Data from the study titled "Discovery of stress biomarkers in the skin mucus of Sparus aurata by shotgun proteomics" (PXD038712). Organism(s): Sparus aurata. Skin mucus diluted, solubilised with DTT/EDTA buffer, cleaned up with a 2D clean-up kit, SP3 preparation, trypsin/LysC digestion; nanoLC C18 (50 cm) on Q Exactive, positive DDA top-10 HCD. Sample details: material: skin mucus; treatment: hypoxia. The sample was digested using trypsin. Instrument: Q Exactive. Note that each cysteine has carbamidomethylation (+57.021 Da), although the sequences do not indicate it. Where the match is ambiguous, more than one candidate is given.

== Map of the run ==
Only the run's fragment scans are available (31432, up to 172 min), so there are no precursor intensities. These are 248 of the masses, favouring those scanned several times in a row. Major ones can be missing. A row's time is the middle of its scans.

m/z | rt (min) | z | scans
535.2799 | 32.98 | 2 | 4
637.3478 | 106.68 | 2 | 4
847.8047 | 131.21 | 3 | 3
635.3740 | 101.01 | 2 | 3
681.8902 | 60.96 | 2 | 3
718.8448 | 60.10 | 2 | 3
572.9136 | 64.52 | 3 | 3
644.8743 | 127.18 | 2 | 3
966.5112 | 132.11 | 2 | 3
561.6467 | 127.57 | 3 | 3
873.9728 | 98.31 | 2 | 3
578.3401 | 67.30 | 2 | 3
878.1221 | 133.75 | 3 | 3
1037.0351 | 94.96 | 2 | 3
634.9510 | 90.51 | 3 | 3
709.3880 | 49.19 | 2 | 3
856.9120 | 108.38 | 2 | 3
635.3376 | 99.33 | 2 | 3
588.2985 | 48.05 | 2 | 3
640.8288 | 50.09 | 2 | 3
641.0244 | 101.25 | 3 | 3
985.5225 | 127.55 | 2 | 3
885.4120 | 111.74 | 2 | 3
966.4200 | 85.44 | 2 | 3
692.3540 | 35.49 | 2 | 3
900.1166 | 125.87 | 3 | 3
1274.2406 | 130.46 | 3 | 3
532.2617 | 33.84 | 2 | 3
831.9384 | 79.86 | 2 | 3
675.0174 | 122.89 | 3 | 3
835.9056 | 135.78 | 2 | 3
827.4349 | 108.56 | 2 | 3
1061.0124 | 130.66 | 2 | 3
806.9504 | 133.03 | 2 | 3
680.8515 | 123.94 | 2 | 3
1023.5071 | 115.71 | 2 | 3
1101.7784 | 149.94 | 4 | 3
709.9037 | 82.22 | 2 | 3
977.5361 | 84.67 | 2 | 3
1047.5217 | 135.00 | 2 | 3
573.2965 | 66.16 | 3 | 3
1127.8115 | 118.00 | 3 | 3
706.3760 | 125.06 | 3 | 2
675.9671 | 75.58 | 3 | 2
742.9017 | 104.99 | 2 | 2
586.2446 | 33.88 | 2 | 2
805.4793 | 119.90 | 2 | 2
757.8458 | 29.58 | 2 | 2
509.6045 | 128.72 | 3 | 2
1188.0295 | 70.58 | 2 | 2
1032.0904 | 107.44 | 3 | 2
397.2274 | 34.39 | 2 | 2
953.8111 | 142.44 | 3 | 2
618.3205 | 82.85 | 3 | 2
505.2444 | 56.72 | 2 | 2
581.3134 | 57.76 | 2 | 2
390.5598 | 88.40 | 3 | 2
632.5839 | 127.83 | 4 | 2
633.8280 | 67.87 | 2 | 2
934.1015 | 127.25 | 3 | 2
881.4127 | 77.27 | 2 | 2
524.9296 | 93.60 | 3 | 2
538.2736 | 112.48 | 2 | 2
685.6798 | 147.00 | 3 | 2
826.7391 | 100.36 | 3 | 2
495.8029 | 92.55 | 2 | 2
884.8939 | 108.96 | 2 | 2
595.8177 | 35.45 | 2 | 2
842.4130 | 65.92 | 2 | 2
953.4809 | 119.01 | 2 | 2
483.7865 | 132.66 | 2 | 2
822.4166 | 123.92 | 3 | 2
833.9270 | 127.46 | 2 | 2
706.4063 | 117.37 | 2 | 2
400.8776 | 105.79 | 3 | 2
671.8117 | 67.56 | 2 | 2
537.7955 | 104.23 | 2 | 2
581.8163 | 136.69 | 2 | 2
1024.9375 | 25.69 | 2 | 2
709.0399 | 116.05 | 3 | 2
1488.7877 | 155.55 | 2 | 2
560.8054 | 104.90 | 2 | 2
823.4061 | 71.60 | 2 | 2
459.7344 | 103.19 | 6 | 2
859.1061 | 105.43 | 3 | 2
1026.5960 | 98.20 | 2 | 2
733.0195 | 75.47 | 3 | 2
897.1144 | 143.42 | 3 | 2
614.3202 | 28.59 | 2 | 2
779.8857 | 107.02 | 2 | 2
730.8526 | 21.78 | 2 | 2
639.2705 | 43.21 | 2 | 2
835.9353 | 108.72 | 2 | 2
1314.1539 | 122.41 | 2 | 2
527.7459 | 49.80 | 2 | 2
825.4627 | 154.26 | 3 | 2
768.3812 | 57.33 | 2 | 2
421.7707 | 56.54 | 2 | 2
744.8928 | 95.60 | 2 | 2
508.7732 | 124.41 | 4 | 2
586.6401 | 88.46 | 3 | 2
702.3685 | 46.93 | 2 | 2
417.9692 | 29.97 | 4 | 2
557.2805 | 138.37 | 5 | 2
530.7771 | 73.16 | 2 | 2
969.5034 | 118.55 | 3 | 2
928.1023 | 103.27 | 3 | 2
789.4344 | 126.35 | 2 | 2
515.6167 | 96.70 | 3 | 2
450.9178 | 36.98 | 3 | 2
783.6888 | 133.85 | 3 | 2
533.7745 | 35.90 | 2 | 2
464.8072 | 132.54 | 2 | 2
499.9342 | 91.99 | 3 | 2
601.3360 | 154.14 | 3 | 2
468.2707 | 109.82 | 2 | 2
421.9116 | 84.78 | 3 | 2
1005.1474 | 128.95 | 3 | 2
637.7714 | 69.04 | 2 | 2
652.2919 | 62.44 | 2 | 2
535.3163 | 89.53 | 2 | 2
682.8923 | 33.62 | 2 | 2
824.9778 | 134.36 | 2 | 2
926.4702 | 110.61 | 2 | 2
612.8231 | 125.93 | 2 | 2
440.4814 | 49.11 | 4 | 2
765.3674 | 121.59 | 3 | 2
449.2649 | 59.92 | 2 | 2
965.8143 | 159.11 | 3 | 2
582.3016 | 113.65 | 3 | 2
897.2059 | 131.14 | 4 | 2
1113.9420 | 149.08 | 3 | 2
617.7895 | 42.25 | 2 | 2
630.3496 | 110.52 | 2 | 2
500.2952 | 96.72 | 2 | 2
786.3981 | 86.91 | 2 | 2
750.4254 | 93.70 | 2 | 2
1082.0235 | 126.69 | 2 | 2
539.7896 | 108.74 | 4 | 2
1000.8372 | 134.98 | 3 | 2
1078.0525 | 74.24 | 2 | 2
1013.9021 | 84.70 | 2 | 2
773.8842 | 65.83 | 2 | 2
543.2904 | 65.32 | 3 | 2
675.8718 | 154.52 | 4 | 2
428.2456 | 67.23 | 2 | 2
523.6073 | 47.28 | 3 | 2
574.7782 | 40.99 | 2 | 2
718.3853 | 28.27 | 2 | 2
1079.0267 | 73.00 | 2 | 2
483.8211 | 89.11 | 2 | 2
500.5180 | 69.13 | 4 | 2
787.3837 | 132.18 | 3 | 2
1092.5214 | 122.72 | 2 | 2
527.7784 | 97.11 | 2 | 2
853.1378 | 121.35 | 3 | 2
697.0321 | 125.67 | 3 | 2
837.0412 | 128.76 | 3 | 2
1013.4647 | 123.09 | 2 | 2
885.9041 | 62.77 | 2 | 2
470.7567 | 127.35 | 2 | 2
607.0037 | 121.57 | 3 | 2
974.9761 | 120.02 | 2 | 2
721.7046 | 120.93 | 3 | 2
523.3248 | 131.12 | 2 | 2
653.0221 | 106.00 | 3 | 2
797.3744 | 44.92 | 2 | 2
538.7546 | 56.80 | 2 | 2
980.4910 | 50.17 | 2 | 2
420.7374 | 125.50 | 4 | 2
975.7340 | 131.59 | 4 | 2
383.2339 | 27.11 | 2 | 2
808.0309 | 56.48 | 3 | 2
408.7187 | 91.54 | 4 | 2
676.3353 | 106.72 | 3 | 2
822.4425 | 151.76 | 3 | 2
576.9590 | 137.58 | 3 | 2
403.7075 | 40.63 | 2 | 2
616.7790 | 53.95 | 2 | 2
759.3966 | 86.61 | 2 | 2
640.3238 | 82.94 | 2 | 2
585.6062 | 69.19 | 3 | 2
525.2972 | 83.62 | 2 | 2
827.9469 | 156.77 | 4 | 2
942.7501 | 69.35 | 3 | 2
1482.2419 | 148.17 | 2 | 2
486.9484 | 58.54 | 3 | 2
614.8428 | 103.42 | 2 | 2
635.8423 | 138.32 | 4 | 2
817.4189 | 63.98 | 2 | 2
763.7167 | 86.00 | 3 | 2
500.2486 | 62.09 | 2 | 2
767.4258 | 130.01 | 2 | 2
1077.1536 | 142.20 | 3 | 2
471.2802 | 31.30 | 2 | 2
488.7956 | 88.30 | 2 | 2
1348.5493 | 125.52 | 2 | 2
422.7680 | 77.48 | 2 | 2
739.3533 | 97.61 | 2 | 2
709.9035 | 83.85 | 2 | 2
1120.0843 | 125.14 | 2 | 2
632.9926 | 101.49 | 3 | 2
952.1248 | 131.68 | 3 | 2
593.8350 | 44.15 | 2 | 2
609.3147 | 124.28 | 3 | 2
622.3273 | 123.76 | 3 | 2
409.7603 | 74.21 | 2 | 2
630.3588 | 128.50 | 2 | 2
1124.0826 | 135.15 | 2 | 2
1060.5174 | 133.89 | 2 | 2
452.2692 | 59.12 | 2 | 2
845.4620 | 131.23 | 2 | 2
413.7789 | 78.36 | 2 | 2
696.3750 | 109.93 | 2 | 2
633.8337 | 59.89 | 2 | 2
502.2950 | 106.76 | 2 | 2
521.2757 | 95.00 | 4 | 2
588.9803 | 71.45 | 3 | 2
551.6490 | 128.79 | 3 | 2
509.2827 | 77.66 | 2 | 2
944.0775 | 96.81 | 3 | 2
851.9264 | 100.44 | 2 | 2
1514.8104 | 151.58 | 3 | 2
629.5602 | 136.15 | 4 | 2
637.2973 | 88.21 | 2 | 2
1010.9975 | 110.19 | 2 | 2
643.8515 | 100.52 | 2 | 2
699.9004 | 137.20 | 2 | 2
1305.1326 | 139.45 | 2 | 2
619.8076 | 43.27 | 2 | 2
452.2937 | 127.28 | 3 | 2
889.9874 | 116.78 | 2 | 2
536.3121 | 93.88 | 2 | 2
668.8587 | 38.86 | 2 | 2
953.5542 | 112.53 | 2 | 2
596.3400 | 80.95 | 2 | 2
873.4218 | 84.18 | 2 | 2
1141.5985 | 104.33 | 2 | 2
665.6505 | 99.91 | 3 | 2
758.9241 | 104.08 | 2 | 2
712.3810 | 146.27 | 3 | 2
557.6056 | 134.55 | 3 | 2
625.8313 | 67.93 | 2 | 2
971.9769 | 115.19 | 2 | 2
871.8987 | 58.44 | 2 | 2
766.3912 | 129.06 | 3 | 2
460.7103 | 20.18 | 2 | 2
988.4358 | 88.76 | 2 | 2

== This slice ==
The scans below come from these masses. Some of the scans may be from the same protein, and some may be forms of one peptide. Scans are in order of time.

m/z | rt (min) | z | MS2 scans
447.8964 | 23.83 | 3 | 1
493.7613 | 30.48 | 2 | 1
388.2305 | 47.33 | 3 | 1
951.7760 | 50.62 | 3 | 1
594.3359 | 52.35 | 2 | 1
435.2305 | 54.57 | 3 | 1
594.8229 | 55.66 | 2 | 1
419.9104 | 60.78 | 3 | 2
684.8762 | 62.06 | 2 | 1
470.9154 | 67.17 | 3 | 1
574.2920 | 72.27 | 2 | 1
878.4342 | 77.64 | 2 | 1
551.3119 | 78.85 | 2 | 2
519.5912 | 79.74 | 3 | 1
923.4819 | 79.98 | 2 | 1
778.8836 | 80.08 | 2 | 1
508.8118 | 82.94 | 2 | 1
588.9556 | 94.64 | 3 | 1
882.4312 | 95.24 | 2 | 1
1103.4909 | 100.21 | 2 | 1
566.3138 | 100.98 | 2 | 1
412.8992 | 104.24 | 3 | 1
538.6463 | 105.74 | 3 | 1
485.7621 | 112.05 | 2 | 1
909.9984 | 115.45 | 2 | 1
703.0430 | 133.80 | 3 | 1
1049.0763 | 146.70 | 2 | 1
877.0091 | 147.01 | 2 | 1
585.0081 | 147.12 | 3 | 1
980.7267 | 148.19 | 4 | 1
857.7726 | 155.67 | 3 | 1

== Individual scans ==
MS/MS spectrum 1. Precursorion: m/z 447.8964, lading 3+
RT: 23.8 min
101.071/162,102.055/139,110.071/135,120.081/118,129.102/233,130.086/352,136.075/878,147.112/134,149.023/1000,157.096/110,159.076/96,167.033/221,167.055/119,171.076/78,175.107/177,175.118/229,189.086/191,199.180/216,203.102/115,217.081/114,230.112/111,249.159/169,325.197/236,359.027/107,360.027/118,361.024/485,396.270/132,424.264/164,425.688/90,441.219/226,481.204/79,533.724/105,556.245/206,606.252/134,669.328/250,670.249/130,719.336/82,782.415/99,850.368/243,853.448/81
Assignments:
ion	m/z
y1 +R	175.12
y3 +HE	441.22
y4 +D	556.25
y5 +I	669.33
y6 +I	782.42
y7 +A	853.45
b2 +TT	203.10
a2	175.11
Q immonium	101.07
E immonium	102.06
H immonium	110.07
Proposed peptide: TTQSAAIIDHER (prob. 99%)
From: Serine/threonine-protein kinase MRCK alpha (CDC42BPA, A0A671WHU1)

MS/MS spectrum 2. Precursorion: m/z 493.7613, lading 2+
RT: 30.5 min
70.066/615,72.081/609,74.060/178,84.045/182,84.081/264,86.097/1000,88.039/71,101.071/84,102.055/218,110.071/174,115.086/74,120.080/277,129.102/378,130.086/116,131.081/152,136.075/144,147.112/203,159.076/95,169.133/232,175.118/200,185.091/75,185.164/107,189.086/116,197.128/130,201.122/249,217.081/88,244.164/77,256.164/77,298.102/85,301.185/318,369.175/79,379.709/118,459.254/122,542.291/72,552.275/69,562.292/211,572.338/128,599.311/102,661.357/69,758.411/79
Assignments:
ion	m/z
y1 +K	147.11
y6	542.29
y7 +G	599.31
b3 +AAI	256.16
y1-18	129.10
y1-17	130.09
a2	115.09
P immonium	70.07
K-17 immonium	84.08
L/I immonium	86.10
Proposed peptide: AAIMGPPGSGK via the M+1 peak (prob. 70%)
From: GTP:AMP phosphotransferase AK3, mitochondrial (AK4, A0A671VDT3), if the peptide is right

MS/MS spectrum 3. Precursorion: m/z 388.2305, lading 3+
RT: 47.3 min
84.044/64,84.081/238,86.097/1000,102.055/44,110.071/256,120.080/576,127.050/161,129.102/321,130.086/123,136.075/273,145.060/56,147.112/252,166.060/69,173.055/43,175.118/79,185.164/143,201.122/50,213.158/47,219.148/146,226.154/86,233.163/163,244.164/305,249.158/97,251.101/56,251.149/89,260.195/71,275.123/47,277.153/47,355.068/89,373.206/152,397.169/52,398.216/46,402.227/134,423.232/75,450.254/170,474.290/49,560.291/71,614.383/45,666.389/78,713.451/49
Assignments:
ion	m/z
y1 +K	147.11
y2 +P	244.16
y6	666.39
y7^2+ +H	402.23
y1-18	129.10
y1-17	130.09
y2-18	226.15
y8-17^2+	450.25
a2	219.15
int IH	251.15
int HH	275.12
int FIH	398.22
int HTAL	423.23
K-17 immonium	84.08
L/I immonium	86.10
H immonium	110.07
F immonium	120.08
Proposed peptide: VFIHHTALPK (prob. 90%)
From: Peptidoglycan recognition protein 5 (pglyrp5, A0A671V1U8)

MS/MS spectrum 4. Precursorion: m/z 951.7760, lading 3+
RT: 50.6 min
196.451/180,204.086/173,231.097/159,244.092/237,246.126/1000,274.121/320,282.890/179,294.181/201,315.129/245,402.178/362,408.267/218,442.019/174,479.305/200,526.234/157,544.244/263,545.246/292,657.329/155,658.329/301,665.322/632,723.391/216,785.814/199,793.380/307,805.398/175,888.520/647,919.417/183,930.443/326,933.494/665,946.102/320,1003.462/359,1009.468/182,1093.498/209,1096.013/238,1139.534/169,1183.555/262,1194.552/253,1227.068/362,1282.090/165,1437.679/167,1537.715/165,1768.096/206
Assignments:
ion	m/z
y5	665.32
y6 +Q	793.38
y7 +H	930.44
y8 +Y	1093.50
y9 +T	1194.55
y12 +TEL	1537.72
y16^2+	1003.46
y18^2+ +GK	1096.01
y19^2+ +S	1139.53
b2 +CL	274.12
b3 +Q	402.18
y22-17^2+	1282.09
a2	246.13
precursor-17^3+	946.10
int TE	231.10
int DQ	244.09
int YHQP	526.23
Proposed peptide: CLQSSSGKPDQQTELTYHQPYTER (prob. 90%)
From: Inositol polyphosphate-1-phosphatase (INPP1, A0A671U2H8)

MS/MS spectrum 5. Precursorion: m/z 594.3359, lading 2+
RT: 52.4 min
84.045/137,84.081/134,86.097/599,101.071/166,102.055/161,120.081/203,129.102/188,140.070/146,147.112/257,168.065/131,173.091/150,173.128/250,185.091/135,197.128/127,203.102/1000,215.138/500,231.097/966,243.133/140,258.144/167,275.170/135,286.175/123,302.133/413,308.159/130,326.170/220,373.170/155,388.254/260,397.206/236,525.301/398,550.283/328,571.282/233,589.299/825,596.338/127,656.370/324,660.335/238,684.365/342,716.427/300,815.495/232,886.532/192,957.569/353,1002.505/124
Assignments:
ion	m/z
y1 +K	147.11
y2 +Q	275.17
y3 +L	388.25
y6 +NTI	716.43
y7 +V	815.50
y8 +A	886.53
y9 +A	957.57
b2 +TE	231.10
b3 +A	302.13
b4 +A	373.17
y1-18	129.10
y2-17	258.14
a2	203.10
int TI-18	197.13
int TI	215.14
E-18 immonium	84.05
K-17 immonium	84.08
L/I immonium	86.10
Q immonium	101.07
E immonium	102.06
Proposed peptide: TEAAVNTILQK (prob. 99%)
From: Fatty acid synthase (FASN, A0A671VHI1)

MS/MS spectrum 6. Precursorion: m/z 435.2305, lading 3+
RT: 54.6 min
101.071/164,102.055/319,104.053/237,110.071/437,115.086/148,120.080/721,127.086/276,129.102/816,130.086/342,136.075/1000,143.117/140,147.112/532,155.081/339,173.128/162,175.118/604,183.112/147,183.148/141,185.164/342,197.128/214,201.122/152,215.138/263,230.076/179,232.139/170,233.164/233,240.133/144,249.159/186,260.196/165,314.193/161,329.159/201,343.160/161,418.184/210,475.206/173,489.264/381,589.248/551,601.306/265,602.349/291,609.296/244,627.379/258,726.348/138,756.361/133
Assignments:
ion	m/z
y1 +K	147.11
y2 +L	260.20
y4 +DN	489.26
y5 +L	602.35
b3 +RTC	418.18
b4 +G	475.21
b5 +N	589.25
y1-18	129.10
y1-17	130.09
b6-17^2+	343.16
Proposed peptide: RTCGNILDNLK (prob. 99%)
From: Spermine synthase (SMS, A0A671TST9)

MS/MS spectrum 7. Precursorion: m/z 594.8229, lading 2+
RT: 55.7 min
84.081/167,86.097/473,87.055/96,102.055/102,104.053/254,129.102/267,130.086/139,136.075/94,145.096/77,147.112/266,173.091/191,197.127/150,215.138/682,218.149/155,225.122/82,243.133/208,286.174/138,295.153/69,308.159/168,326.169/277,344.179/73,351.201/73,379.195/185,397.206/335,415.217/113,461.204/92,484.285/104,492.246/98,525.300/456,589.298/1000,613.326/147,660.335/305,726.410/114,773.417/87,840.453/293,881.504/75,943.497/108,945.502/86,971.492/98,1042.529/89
Assignments:
ion	m/z
y1 +K	147.11
y2 +A	218.15
b4	484.29
b5 +E	613.33
b6 +L	726.41
b7 +N	840.45
b8 +M	971.49
b9 +A	1042.53
y1-18	129.10
y1-17	130.09
y6-18^2+	344.18
a8	943.50
K-17 immonium	84.08
L/I immonium	86.10
N immonium	87.06
E immonium	102.06
M immonium	104.05
Proposed peptide: RVLDELNMAK (prob. 98%)
From: Keratin, type I cytoskeletal 13-like (LOC115575999, A0A671WD09) (or a close relative)
Probable co-eluting peptide: EITALAPPTM[Oxidation]K, 2+, precursor 594.32. Ions: b2 243.13, b4 415.22, y4 492.25, y5 589.30, y6 660.34, y7 773.42, y9 945.50

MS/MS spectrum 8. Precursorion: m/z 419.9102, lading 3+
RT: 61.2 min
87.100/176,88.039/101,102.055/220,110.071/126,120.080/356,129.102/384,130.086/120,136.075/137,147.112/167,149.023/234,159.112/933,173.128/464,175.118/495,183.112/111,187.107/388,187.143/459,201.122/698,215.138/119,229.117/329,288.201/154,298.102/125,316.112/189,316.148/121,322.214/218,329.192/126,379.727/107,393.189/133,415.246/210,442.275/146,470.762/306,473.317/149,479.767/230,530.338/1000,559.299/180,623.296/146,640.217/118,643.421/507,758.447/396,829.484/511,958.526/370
Assignments:
ion	m/z
y1 +R	175.12
y4 +GLK	473.32
y5 +G	530.34
y6 +I	643.42
y6^2+	322.21
y7 +D	758.45
y7^2+	379.73
y8 +A	829.48
y8^2+	415.25
y9 +E	958.53
y9^2+	479.77
b2 +LS	201.12
y9-18^2+	470.76
b2-18	183.11
a2	173.13
int SV-28	159.11
int SV	187.11
int VE	229.12
int EAD-18	298.10
int EAD	316.11
int SVE	316.15
D immonium	88.04
E immonium	102.06
Proposed peptide: LSVEADIGGLKR (prob. 99%)
From: Keratin, type I cytoskeletal 13-like (LOC115575999, A0A671WD09) (or a close relative)

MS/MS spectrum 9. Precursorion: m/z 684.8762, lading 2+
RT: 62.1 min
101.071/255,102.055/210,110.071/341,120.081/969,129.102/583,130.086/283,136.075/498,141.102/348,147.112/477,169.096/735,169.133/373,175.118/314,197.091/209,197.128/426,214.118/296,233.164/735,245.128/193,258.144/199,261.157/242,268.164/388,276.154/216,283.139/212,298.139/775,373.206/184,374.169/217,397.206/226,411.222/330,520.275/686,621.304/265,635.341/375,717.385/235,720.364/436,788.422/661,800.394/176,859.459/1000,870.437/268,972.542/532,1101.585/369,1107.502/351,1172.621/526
Assignments:
ion	m/z
y1 +R	175.12
y6	717.39
y7 +A	788.42
y8 +A	859.46
y9 +L	972.54
y10 +E	1101.59
y11 +A	1172.62
y12^2+ +P	635.34
b2 +VP	197.13
b3 +A	268.16
b4 +E	397.21
a2	169.13
int PAE	298.14
int PAEL	411.22
E immonium	102.06
Proposed peptide: VPAELAANEVVTR (prob. 99%)
From: NF-kappa-B essential modulator (ikbkg, A0A671TTF8)

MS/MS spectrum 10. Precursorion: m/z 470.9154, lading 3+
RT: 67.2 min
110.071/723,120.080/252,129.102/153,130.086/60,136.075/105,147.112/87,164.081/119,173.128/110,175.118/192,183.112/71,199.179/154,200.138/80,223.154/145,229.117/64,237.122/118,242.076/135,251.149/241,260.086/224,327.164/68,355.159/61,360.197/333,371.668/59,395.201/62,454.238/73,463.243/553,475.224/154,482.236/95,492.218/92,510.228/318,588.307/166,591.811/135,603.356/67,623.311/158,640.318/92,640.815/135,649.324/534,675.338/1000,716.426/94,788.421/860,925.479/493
Assignments:
ion	m/z
y1 +R	175.12
y3 +NA	360.20
y4 +D	475.22
y5 +I	588.31
y6 +S	675.34
y7 +L	788.42
y8 +H	925.48
y8^2+	463.24
y11^2+ +GSI	591.81
y12^2+ +N[Deamidated]	649.32
b2 +LN[Deamidated]	229.12
b6	623.31
y8-18^2+	454.24
y12-18^2+	640.32
y12-17^2+	640.82
b4-18	355.16
int IH-28	223.15
int N[Deamidated]GS-18	242.08
int IH	251.15
int N[Deamidated]GS	260.09
int GSIH	395.20
H immonium	110.07
Proposed peptide: LN[Deamidated]GSIHLSIDNAR (prob. 99%)
From: Keratin, type I cytoskeletal 13-like (LOC115575999, A0A671WD09) (or a close relative)

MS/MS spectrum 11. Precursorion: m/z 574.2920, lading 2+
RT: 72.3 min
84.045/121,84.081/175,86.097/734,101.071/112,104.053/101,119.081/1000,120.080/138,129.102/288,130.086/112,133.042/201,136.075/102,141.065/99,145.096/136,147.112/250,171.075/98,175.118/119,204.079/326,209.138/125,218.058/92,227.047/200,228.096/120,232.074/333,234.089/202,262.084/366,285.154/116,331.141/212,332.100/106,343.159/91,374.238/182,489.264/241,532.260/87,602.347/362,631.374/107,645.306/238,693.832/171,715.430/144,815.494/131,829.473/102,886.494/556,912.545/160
Relative to scan 6, this peptide measures about 156.10 Da lighter. The peaks in common include that scan's y1, y4 and y5. Moved by the same mass: scan 6's b3 to 262.08 (b2 here).
Assignments:
ion	m/z
y1 +K	147.11
y3 +NL	374.24
y4 +D	489.26
y5 +L	602.35
y6 +I	715.43
y7 +N	829.47
y8 +G	886.49
b2 +TC	262.08
y1-18	129.10
y1-17	130.09
a2	234.09
int GNI	285.15
int CGN	332.10
int LDN	343.16
K-17 immonium	84.08
L/I immonium	86.10
C(cam) immonium	133.04
Proposed peptide: TCGNILDNLK (prob. 99%)
From: Spermine synthase (SMS, A0A671TST9)

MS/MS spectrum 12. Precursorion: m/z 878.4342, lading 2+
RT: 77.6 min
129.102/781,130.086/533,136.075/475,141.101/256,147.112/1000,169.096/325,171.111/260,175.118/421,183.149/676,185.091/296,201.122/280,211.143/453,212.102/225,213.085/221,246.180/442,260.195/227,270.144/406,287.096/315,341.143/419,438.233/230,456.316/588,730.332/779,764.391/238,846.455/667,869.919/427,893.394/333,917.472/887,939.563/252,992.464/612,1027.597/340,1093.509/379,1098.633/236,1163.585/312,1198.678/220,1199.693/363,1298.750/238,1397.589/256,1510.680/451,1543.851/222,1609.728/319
Assignments:
ion	m/z
y1 +K	147.11
y2 +V	246.18
y7	764.39
b6	730.33
b7 +Y	893.39
b8 +V	992.46
b9 +T	1093.51
b12 +CGS	1397.59
b13 +L	1510.68
b14 +V	1609.73
y1-18	129.10
y1-17	130.09
precursor-17^2+	869.92
int VT	201.12
Y immonium	136.08
Proposed peptide: RESELDYVTCGSLVK (prob. 99%)
From: Stromal cell-derived factor 2-like 1 (SDF2L1, A0A671VFL4)

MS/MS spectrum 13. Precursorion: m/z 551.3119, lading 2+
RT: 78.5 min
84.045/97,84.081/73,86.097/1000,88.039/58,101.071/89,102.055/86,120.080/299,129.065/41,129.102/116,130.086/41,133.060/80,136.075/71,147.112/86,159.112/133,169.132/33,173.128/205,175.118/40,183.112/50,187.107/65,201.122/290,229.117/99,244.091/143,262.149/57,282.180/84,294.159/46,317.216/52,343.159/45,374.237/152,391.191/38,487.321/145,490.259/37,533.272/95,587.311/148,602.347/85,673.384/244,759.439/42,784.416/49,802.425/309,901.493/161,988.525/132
Relative to scan 8, this peptide measures about 156.10 Da lighter. Shared peaks include that scan's b2. Moved by the same mass: scan 8's y4 to 317.22 (y3 here), y5 to 374.24 (y4 here), y6 to 487.32 (y5 here), y7 to 602.35 (y6 here), y8 to 673.38 (y7 here).
Assignments:
ion	m/z
y1 +K	147.11
y3 +GL	317.22
y4 +G	374.24
y5 +I	487.32
y6 +D	602.35
y7 +A	673.38
y8 +E	802.43
y9 +V	901.49
y10 +S	988.53
b2 +LS	201.12
y1-18	129.10
y1-17	130.09
y8-18	784.42
b2-18	183.11
b3-18	282.18
a2	173.13
int SV-28	159.11
int SV	187.11
int VE	229.12
int DIGG	343.16
E-18 immonium	84.05
K-17 immonium	84.08
L/I immonium	86.10
D immonium	88.04
E immonium	102.06
Proposed peptide: LSVEADIGGLK (prob. 99%)
From: Keratin, type I cytoskeletal 13-like (LOC115575999, A0A671WD09) (or a close relative)

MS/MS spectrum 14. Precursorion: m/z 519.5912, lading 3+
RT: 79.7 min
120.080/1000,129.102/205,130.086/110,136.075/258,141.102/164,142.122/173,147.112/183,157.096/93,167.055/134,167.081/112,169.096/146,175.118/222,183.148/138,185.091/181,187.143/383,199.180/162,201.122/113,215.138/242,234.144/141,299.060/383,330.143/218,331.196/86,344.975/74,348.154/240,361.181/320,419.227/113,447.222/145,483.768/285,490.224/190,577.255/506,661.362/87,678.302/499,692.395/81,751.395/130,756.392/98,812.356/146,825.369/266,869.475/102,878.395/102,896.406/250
Assignments:
ion	m/z
y1 +R	175.12
y3 +GE	361.18
y4 +E	490.22
y5 +S	577.26
y6 +T	678.30
y7 +F	825.37
y8 +A	896.41
b2 +IT	215.14
y8-18	878.40
a2	187.14
int PS-28	157.10
int PS-18	167.08
int PS	185.09
int PSY-18	330.14
int PSY	348.15
int VAFT	419.23
int PSYV	447.22
F immonium	120.08
Y immonium	136.08
Proposed peptide: ITPSYVAFTSEGER (prob. 99%)
From: Endoplasmic reticulum chaperone BIP (HSPA5, A0A671V0X6)

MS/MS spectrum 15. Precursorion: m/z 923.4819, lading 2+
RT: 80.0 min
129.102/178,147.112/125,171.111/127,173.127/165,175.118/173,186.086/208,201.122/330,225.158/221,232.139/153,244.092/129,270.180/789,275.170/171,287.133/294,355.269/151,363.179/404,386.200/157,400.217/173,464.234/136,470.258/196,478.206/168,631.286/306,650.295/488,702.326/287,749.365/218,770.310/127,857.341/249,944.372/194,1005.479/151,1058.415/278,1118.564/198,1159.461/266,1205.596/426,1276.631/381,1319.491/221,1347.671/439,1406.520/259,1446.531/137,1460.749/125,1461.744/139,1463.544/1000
Assignments:
ion	m/z
y1 +K	147.11
y4 +TES	464.23
y6 +GE	650.30
y7 +V	749.37
y9 +QQ	1005.48
y10 +L	1118.56
y11 +S	1205.60
y12 +A	1276.63
y13 +A	1347.67
y14 +L	1460.75
b2 +VT	201.12
b4 +GQ	386.20
y1-18	129.10
a2	173.13
int TGQ	287.13
int TGQL	400.22
y14 iso1	1461.74
Proposed peptide: VTGQLAASLQQVGETESK (prob. 99%)
From: MYB binding protein (P160) 1a (MYBBP1A, A0A671TT56)
Probable co-eluting peptide: VGLIGSCTNSSYEDMGR, 2+, precursor 923.41. Ions: y1 175.12, y2 232.14, b3 270.18, y3 363.18, y4 478.21, y6 770.31, y7 857.34, y8 944.37, y9 1058.42, y10 1159.46, y11 1319.49, y12 1406.52, y13 1463.54

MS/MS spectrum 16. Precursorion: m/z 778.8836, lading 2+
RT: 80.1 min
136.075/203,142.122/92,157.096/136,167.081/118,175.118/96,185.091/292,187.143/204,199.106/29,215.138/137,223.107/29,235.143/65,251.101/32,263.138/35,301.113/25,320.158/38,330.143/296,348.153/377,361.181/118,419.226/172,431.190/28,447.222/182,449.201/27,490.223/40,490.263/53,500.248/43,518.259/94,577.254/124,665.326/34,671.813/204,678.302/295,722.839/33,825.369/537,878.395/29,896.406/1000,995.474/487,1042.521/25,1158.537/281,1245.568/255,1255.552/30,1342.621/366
The same neutral mass as scan 14, in a different charge state and at about the same time. Shared peaks include that scan's b2, y1, y3, y4, y5, y6, y7 and y8.
Assignments:
ion	m/z
y1 +R	175.12
y3 +GE	361.18
y4 +E	490.22
y5 +S	577.25
y6 +T	678.30
y7 +F	825.37
y8 +A	896.41
y9 +V	995.47
y10 +Y	1158.54
y11 +S	1245.57
y12 +P	1342.62
y12^2+	671.81
b2 +IT	215.14
y8-18	878.40
a2	187.14
int PS-28	157.10
int PS-18	167.08
int PS	185.09
int TP	199.11
int SY-28	223.11
int YV-28	235.14
int SY	251.10
int YV	263.14
int AFT	320.16
int PSY-18	330.14
int PSY	348.15
int VAFT	419.23
int PSYV	447.22
int TPSY	449.20
int PSYVA	518.26
int PSYVAF	665.33
Y immonium	136.08
Proposed peptide: ITPSYVAFTSEGER (prob. 99%)
From: Endoplasmic reticulum chaperone BIP (HSPA5, A0A671V0X6)

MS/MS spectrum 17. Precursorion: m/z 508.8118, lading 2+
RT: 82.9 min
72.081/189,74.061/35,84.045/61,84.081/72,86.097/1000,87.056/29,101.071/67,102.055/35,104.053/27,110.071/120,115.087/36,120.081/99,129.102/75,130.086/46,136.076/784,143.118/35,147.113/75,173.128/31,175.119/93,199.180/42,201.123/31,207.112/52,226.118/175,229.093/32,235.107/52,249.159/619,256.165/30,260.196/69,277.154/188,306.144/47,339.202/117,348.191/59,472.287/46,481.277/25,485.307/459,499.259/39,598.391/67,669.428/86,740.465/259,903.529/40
Assignments:
ion	m/z
y1 +K	147.11
y2 +L	260.20
y4 +PQ	485.31
y5 +L	598.39
y6 +A	669.43
y7 +A	740.47
y8 +Y	903.53
b2 +LY	277.15
b3 +A	348.19
y1-18	129.10
y1-17	130.09
a2	249.16
int YA-28	207.11
int PQ	226.12
int YA	235.11
int AAL	256.17
int YAA	306.14
int LPQ	339.20
Q-17 immonium	84.05
K-17 immonium	84.08
L/I immonium	86.10
Q immonium	101.07
Y immonium	136.08
Proposed peptide: LYAALPQLK (prob. 99%)
From: Peptidoglycan recognition protein 5 (pglyrp5, A0A671V1U8)

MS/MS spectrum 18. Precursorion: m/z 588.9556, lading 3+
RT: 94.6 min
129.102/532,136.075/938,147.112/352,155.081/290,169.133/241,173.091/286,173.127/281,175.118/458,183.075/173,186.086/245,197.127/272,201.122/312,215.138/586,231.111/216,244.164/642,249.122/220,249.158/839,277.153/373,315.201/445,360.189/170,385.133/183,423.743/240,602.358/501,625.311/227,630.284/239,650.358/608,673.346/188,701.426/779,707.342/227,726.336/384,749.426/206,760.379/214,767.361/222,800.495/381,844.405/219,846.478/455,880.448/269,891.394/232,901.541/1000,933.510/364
Assignments:
ion	m/z
y1 +K	147.11
y3 +PA	315.20
y7	673.35
y8 +S	760.38
b5	630.28
b7 +FN	891.39
y1-18	129.10
y2-17	201.12
Y immonium	136.08
Proposed peptide: HYTLDFNLSTAADPAK via the M+1 peak (prob. 85%)
From: Spermine synthase (SMS, A0A671TST9)

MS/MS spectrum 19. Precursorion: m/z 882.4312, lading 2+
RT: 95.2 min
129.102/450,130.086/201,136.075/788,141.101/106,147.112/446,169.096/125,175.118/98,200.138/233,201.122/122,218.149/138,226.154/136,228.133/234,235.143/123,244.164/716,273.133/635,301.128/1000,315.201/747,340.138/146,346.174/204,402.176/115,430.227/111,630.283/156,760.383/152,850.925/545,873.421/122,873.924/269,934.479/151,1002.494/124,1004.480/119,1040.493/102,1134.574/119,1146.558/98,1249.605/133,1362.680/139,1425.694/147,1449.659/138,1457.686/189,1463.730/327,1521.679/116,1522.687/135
Assignments:
ion	m/z
y1 +K	147.11
y2 +A	218.15
y3 +P	315.20
y4 +D	430.23
y8	760.38
y11 +FNL	1134.57
y12 +D	1249.61
y13 +L	1362.68
y14 +T	1463.73
b2 +HY	301.13
b3 +T	402.18
b5 +LD	630.28
b8 +FNL	1004.48
b13	1449.66
y1-18	129.10
y1-17	130.09
y2-18	200.14
y2-17	201.12
a2	273.13
precursor-18^2+	873.42
precursor-17^2+	873.92
int PA-28	141.10
int PA	169.10
int NL	228.13
Y immonium	136.08
Proposed peptide: HYTLDFNLSTAADPAK (prob. 99%)
From: Spermine synthase (SMS, A0A671TST9)

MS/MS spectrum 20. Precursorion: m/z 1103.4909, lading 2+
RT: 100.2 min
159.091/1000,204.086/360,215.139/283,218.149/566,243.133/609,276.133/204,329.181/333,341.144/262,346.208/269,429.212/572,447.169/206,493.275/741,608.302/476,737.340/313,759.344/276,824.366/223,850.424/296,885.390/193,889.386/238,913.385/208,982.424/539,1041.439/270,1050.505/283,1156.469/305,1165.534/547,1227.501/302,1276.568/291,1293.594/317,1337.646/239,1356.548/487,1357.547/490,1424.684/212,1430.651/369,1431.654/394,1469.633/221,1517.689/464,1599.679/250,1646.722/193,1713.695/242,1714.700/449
Assignments:
ion	m/z
y2 +AK	218.15
y3 +Q	346.21
y4 +F	493.28
y5 +D	608.30
y6 +E	737.34
y7 +L	850.42
y9 +AE	1050.51
y10 +D	1165.53
y11 +Q	1293.59
y12 +H	1430.65
y13 +S	1517.69
y13^2+	759.34
y14 +E	1646.72
y15^2+ +M	889.39
y16^2+ +W	982.42
b2 +IE	243.13
b3 +W	429.21
b7	913.39
b8 +Q	1041.44
b9 +D	1156.47
b10 +A	1227.50
b11 +E	1356.55
b12 +L	1469.63
b14 +ED	1713.70
y3-17	329.18
y11-17	1276.57
a2	215.14
a7	885.39
int FQ	276.13
int EWM	447.17
W immonium	159.09
b11 iso1	1357.55
y12 iso1	1431.65
b14 iso1	1714.70
Proposed peptide: IEWMESHQDAELEDFQAK (prob. 99%)
From: Endoplasmic reticulum chaperone BIP (HSPA5, A0A671V0X6)

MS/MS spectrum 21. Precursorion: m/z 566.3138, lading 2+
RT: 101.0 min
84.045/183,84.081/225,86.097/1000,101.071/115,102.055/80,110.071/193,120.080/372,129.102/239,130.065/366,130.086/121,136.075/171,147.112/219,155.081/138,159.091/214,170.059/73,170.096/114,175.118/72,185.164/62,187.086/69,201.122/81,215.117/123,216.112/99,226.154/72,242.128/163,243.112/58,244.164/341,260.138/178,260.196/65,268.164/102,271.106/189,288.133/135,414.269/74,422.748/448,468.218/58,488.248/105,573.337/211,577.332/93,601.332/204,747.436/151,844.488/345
Assignments:
ion	m/z
y1 +K	147.11
y2 +P	244.16
y4 +GL	414.27
y5 +Y	577.33
y7 +GL	747.44
y8 +P	844.49
y8^2+	422.75
b2 +WT	288.13
y1-18	129.10
y1-17	130.09
y2-18	226.15
a2	260.14
int PG	155.08
int PGL	268.16
int PGLYG	488.25
int PGLYGL	601.33
K-17 immonium	84.08
L/I immonium	86.10
Y immonium	136.08
W immonium	159.09
Proposed peptide: WTPGLYGLPK (prob. 99%)
From: Fatty acid synthase (FASN, A0A671VHI1)

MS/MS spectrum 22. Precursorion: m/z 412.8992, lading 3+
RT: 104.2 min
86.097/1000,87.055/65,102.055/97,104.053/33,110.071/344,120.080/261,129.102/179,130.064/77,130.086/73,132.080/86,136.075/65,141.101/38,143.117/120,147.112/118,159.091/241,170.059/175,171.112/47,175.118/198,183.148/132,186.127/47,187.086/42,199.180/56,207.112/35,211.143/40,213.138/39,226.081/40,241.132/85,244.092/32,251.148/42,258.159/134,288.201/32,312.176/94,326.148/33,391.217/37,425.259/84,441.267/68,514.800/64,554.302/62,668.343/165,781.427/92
Assignments:
ion	m/z
y1 +R	175.12
y2 +H	312.18
y3 +L	425.26
y4 +E	554.30
y5 +N	668.34
y6 +L	781.43
y6^2+	391.22
a2	258.16
int GL-28	143.12
int GL	171.11
int NE-18	226.08
int NE	244.09
int LH	251.15
L/I immonium	86.10
N immonium	87.06
E immonium	102.06
H immonium	110.07
W immonium	159.09
Proposed peptide: WVGLLNELHR (prob. 99%)
From: Serine/threonine-protein kinase MRCK alpha (CDC42BPA, A0A671WHU1)

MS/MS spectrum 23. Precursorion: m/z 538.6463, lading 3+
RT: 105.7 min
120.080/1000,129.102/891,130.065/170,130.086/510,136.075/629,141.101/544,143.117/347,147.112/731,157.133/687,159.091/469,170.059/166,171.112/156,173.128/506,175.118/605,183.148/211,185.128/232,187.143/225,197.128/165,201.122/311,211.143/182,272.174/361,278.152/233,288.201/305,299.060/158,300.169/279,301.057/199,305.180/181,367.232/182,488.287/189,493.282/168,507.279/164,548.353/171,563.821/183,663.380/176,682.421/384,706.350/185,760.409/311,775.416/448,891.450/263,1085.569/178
Assignments:
ion	m/z
y1 +K	147.11
y2 +M	278.15
y4 +PL	488.29
b9^2+	507.28
b10^2+ +L	563.82
y1-18	129.10
y1-17	130.09
Proposed peptide: RGLKPTCSILPLMK (prob. 90%)
From: Fatty acid synthase (FASN, A0A671VHI1)

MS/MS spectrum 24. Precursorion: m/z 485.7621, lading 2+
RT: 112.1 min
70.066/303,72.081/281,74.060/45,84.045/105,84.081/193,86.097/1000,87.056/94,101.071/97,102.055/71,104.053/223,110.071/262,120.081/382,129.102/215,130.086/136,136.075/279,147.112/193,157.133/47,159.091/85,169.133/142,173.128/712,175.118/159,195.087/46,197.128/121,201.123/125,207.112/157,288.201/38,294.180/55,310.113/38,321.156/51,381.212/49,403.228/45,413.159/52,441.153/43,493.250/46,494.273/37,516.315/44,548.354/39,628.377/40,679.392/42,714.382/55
Assignments:
ion	m/z
y1 +R	175.12
y2 +L	288.20
y4 +LF	548.35
y5 +M	679.39
a2	101.07
L/I immonium	86.10
M immonium	104.05
F immonium	120.08
Y immonium	136.08
Proposed peptide: GAYMLFLR (prob. 75%)
From: Up-regulator of cell proliferation-like (LOC115579956, A0A671XY64), if the peptide is right

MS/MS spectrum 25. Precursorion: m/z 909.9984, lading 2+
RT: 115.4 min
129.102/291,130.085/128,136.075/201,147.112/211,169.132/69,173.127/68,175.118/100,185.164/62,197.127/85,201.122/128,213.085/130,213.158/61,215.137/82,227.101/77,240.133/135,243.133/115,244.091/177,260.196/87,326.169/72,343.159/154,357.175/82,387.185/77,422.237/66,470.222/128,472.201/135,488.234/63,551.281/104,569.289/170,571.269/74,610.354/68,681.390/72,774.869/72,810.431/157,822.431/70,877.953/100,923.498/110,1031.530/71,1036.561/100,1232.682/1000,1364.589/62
Assignments:
ion	m/z
y1 +K	147.11
y7	822.43
y9 +LT	1036.56
y11 +PV	1232.68
b4	387.19
b5 +T	488.23
y1-18	129.10
y1-17	130.09
b3-18	240.13
b5-18	470.22
b6-18	569.29
int VP-28	169.13
int SL-28	173.13
int VL-28	185.16
int VP	197.13
int SL	201.12
int VL	213.16
int LT	215.14
int LE	243.13
int PVLTAQ	610.35
Y immonium	136.08
Proposed peptide: GSLETVPVLTAQAEIYK (prob. 90%)
From: NF-kappa-B essential modulator (ikbkg, A0A671TTF8)

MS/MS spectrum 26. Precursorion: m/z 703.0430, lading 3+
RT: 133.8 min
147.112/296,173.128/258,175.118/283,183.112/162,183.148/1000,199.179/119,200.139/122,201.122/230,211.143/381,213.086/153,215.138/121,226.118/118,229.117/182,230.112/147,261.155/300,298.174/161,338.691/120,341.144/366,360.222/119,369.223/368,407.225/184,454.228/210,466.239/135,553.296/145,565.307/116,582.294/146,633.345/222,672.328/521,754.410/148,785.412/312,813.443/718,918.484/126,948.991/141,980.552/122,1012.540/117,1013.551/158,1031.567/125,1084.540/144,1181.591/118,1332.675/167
Assignments:
ion	m/z
y1 +K	147.11
y2 +N	261.16
y3 +V	360.22
y7	813.44
y7^2+	407.23
y9 +SL	1013.55
y12 +GFD	1332.68
y18^2+	948.99
b2 +PL	211.14
b3 +S	298.17
b7^2+	338.69
b12	1181.59
b12-18^2+	582.29
a2	183.15
int LS-28	173.13
int LS-18	183.11
int LS	201.12
int PD	213.09
int PDQ	341.14
int LPDQ	454.23
int PDQLV	553.30
Proposed peptide: PLSLAGHVGFDSLPDQLVNK (prob. 99%)
From: Septin (SEPTIN10, A0A671WK05)

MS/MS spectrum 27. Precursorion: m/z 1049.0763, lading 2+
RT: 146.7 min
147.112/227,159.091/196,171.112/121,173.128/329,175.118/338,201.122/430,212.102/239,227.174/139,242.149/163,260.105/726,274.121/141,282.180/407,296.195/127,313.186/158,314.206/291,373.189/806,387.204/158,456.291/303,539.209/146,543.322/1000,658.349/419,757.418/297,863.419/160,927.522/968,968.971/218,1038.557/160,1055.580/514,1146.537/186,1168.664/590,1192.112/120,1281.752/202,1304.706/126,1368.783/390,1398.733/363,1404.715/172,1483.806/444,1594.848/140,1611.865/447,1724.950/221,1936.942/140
Assignments:
ion	m/z
y1 +R	175.12
y4 +PAL	456.29
y5 +S	543.32
y6 +D	658.35
y7 +V	757.42
y9 +GL	927.52
y10 +Q	1055.58
y11 +L	1168.66
y12 +L	1281.75
y13 +S	1368.78
y14 +D	1483.81
y15 +Q	1611.87
y16 +L	1724.95
b2 +VC	260.11
b3 +L	373.19
y10-17	1038.56
y15-17	1594.85
int GL	171.11
int SL-28	173.13
int SL	201.12
int LL	227.17
int LQ	242.15
int CL	274.12
int PAL	282.18
int SLL-18	296.20
int SLL	314.21
int CLL	387.20
Proposed peptide: VCLLQDSLLQGLVDSPALR (prob. 99%)
From: Fatty acid synthase (FASN, A0A671VHI1)

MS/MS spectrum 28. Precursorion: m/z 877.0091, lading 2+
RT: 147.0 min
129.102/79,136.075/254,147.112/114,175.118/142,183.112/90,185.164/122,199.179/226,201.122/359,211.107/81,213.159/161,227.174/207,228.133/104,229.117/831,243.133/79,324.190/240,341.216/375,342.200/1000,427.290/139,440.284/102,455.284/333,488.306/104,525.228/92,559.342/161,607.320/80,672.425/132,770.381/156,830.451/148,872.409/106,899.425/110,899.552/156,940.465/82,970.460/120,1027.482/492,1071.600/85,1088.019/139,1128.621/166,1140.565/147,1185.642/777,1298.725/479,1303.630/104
Assignments:
ion	m/z
y1 +K	147.11
y4 +ELV	488.31
y5 +A	559.34
y6 +L	672.43
y9 +GGI	899.55
y11 +GD	1071.60
y12 +G	1128.62
y13 +G	1185.64
y14 +L	1298.73
b2 +EV	229.12
b3 +L	342.20
b4 +I	455.28
y1-18	129.10
b2-18	211.11
b3-18	324.19
a2	201.12
a4	427.29
int VL-28	185.16
int LI-28	199.18
int VL	213.16
int LI	227.17
int LGG	228.13
int EL	243.13
int ILGG	341.22
Proposed peptide: EVLILGGGDGGILAELVK (prob. 99%)
From: Spermine synthase (SMS, A0A671TST9)

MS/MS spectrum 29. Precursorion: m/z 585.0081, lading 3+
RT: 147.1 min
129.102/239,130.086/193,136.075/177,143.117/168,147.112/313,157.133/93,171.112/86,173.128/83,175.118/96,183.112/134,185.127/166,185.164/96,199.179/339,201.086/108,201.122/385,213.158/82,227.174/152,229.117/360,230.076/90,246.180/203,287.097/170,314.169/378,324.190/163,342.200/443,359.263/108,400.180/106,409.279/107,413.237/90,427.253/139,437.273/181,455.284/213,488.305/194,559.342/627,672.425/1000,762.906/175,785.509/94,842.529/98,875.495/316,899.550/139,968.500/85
Same neutral mass as scan 28, at another charge and at about the same time. The peaks in common include scan 28's b2, b3, b4, y1, y4, y5, y6 and y9.
Assignments:
ion	m/z
y1 +K	147.11
y2 +V	246.18
y3 +L	359.26
y4 +E	488.31
y5 +A	559.34
y6 +L	672.43
y7 +I	785.51
y8 +G	842.53
y9 +G	899.55
b2 +EV	229.12
b3 +L	342.20
b4 +I	455.28
b11	968.50
y1-18	129.10
y1-17	130.09
b3-18	324.19
b4-18	437.27
a2	201.12
int LG-28	143.12
int LA-28	157.13
int LG	171.11
int LA	185.13
int VL-28	185.16
int LI-28	199.18
int AE	201.09
int VL	213.16
int LI	227.17
int GGD	230.08
int GGGD	287.10
int LAE	314.17
int AELV	413.24
int ILAE	427.25
Proposed peptide: EVLILGGGDGGILAELVK (prob. 99%)
From: Spermine synthase (SMS, A0A671TST9)

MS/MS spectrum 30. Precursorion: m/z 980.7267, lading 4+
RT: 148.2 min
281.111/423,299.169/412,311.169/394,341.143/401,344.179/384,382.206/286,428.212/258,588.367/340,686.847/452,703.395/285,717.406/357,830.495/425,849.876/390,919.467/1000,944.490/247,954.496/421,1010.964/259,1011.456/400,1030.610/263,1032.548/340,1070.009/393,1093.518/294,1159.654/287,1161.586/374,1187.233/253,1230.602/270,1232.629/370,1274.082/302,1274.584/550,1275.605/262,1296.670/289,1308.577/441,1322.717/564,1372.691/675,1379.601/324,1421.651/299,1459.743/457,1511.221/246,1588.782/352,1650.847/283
Assignments: none made
Proposed peptide: no peptide assigned

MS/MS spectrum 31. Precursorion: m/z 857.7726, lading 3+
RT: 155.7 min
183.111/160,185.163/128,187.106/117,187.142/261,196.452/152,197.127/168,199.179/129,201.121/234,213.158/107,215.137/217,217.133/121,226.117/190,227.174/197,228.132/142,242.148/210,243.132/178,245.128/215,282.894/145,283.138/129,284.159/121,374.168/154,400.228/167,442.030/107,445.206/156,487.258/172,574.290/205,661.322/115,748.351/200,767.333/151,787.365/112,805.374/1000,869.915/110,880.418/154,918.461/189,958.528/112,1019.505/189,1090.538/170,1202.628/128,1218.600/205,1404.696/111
Assignments:
ion	m/z
y3 +PQR	400.23
y4 +S	487.26
y5 +S	574.29
y6 +S	661.32
y7 +S	748.35
y8 +G	805.37
y9 +I	918.46
y10 +T	1019.51
y11 +A	1090.54
y12 +Q	1218.60
b2 +LS	201.12
y8-18	787.37
b2-18	183.11
int TL-28	187.14
int TL-18	197.13
int TL	215.14
int FP-28	217.13
int PQ	226.12
int LQ	242.15
int FP	245.13
int PFE	374.17
int PFEA	445.21
Proposed peptide: LSFPFEAFLSTLQATIGSSSSPQR (prob. 90%)
From: Ubiquitin-protein ligase E3C (UBE3C, A0A671VWL2)

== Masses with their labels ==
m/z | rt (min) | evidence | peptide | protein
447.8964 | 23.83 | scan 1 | TTQSAAIIDHER | CDC42BPA
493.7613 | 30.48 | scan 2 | AAIMGPPGSGK via the M+1 peak (uncertain) | AK4, if the peptide is right
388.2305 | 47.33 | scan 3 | VFIHHTALPK | pglyrp5
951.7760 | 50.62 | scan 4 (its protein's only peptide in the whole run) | CLQSSSGKPDQQTELTYHQPYTER | INPP1 (rests on one peptide)
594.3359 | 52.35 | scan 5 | TEAAVNTILQK | FASN
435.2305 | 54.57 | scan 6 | RTCGNILDNLK | SMS
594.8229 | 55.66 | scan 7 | RVLDELNMAK | Keratin, type I cytoskeletal 13-like (A0A671WD09) (or a close relative)
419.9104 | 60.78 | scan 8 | LSVEADIGGLKR | Keratin, type I cytoskeletal 13-like (A0A671WD09) (or a close relative)
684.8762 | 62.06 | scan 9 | VPAELAANEVVTR | ikbkg
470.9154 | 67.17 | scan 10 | LN[Deamidated]GSIHLSIDNAR | Keratin, type I cytoskeletal 13-like (A0A671WD09) (or a close relative)
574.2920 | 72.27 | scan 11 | TCGNILDNLK | SMS
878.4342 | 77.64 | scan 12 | RESELDYVTCGSLVK | SDF2L1
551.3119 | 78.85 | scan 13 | LSVEADIGGLK | Keratin, type I cytoskeletal 13-like (A0A671WD09) (or a close relative)
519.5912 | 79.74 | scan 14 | ITPSYVAFTSEGER | HSPA5
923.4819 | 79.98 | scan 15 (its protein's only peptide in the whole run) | VTGQLAASLQQVGETESK | MYBBP1A (rests on one peptide)
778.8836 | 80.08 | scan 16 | ITPSYVAFTSEGER | HSPA5
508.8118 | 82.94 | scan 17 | LYAALPQLK | pglyrp5
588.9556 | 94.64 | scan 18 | HYTLDFNLSTAADPAK via the M+1 peak | SMS
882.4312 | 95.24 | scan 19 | HYTLDFNLSTAADPAK | SMS
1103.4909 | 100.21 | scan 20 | IEWMESHQDAELEDFQAK | HSPA5
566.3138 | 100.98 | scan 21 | WTPGLYGLPK | FASN
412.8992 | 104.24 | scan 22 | WVGLLNELHR | CDC42BPA
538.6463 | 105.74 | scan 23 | RGLKPTCSILPLMK | FASN
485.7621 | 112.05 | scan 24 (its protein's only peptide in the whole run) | GAYMLFLR (uncertain) | Up-regulator of cell proliferation-like (A0A671XY64), if the peptide is right (rests on one peptide)
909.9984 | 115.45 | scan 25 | GSLETVPVLTAQAEIYK | ikbkg
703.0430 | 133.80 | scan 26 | PLSLAGHVGFDSLPDQLVNK | SEPTIN10
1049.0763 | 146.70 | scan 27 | VCLLQDSLLQGLVDSPALR | FASN
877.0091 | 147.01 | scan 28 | EVLILGGGDGGILAELVK | SMS
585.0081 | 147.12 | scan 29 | EVLILGGGDGGILAELVK | SMS
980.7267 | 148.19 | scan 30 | unknown | -
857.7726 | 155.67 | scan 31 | LSFPFEAFLSTLQATIGSSSSPQR | UBE3C

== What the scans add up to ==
- Scans 1 and 22: 2 peptides of Serine/threonine-protein kinase MRCK alpha (CDC42BPA, A0A671WHU1). These scans cover residues 1218-1227 and 1255-1266 of its 1779 residues.
- Scans 3 and 17: 2 peptides of Peptidoglycan recognition protein 5 (pglyrp5, A0A671V1U8). These scans cover residues 32-41 and 157-165 of its 168 residues.
- Scans 5, 21, 23 and 27: 4 peptides of Fatty acid synthase (FASN, A0A671VHI1). These scans cover residues 40-49, 430-440, 773-786 and 1215-1233 of its 2513 residues.
- Scans 6, 11, 18, 19, 28 and 29: 4 peptides of Spermine synthase (SMS, A0A671TST9). These scans cover residues 5-20, 190-207 and 232-242 of its 360 residues.
- Scans 7, 8, 10 and 13: 4 peptides of Keratin, type I cytoskeletal 13-like (LOC115575999, A0A671WD09). These scans cover residues 153-165 and 183-203 of its 444 residues.
- Scans 9 and 25: 2 peptides of NF-kappa-B essential modulator (ikbkg, A0A671TTF8). These scans cover residues 25-37 and 483-499 of its 628 residues.
- Scans 14, 16 and 20: 2 peptides of Endoplasmic reticulum chaperone BIP (HSPA5, A0A671V0X6). These scans cover residues 67-80 and 608-625 of its 662 residues.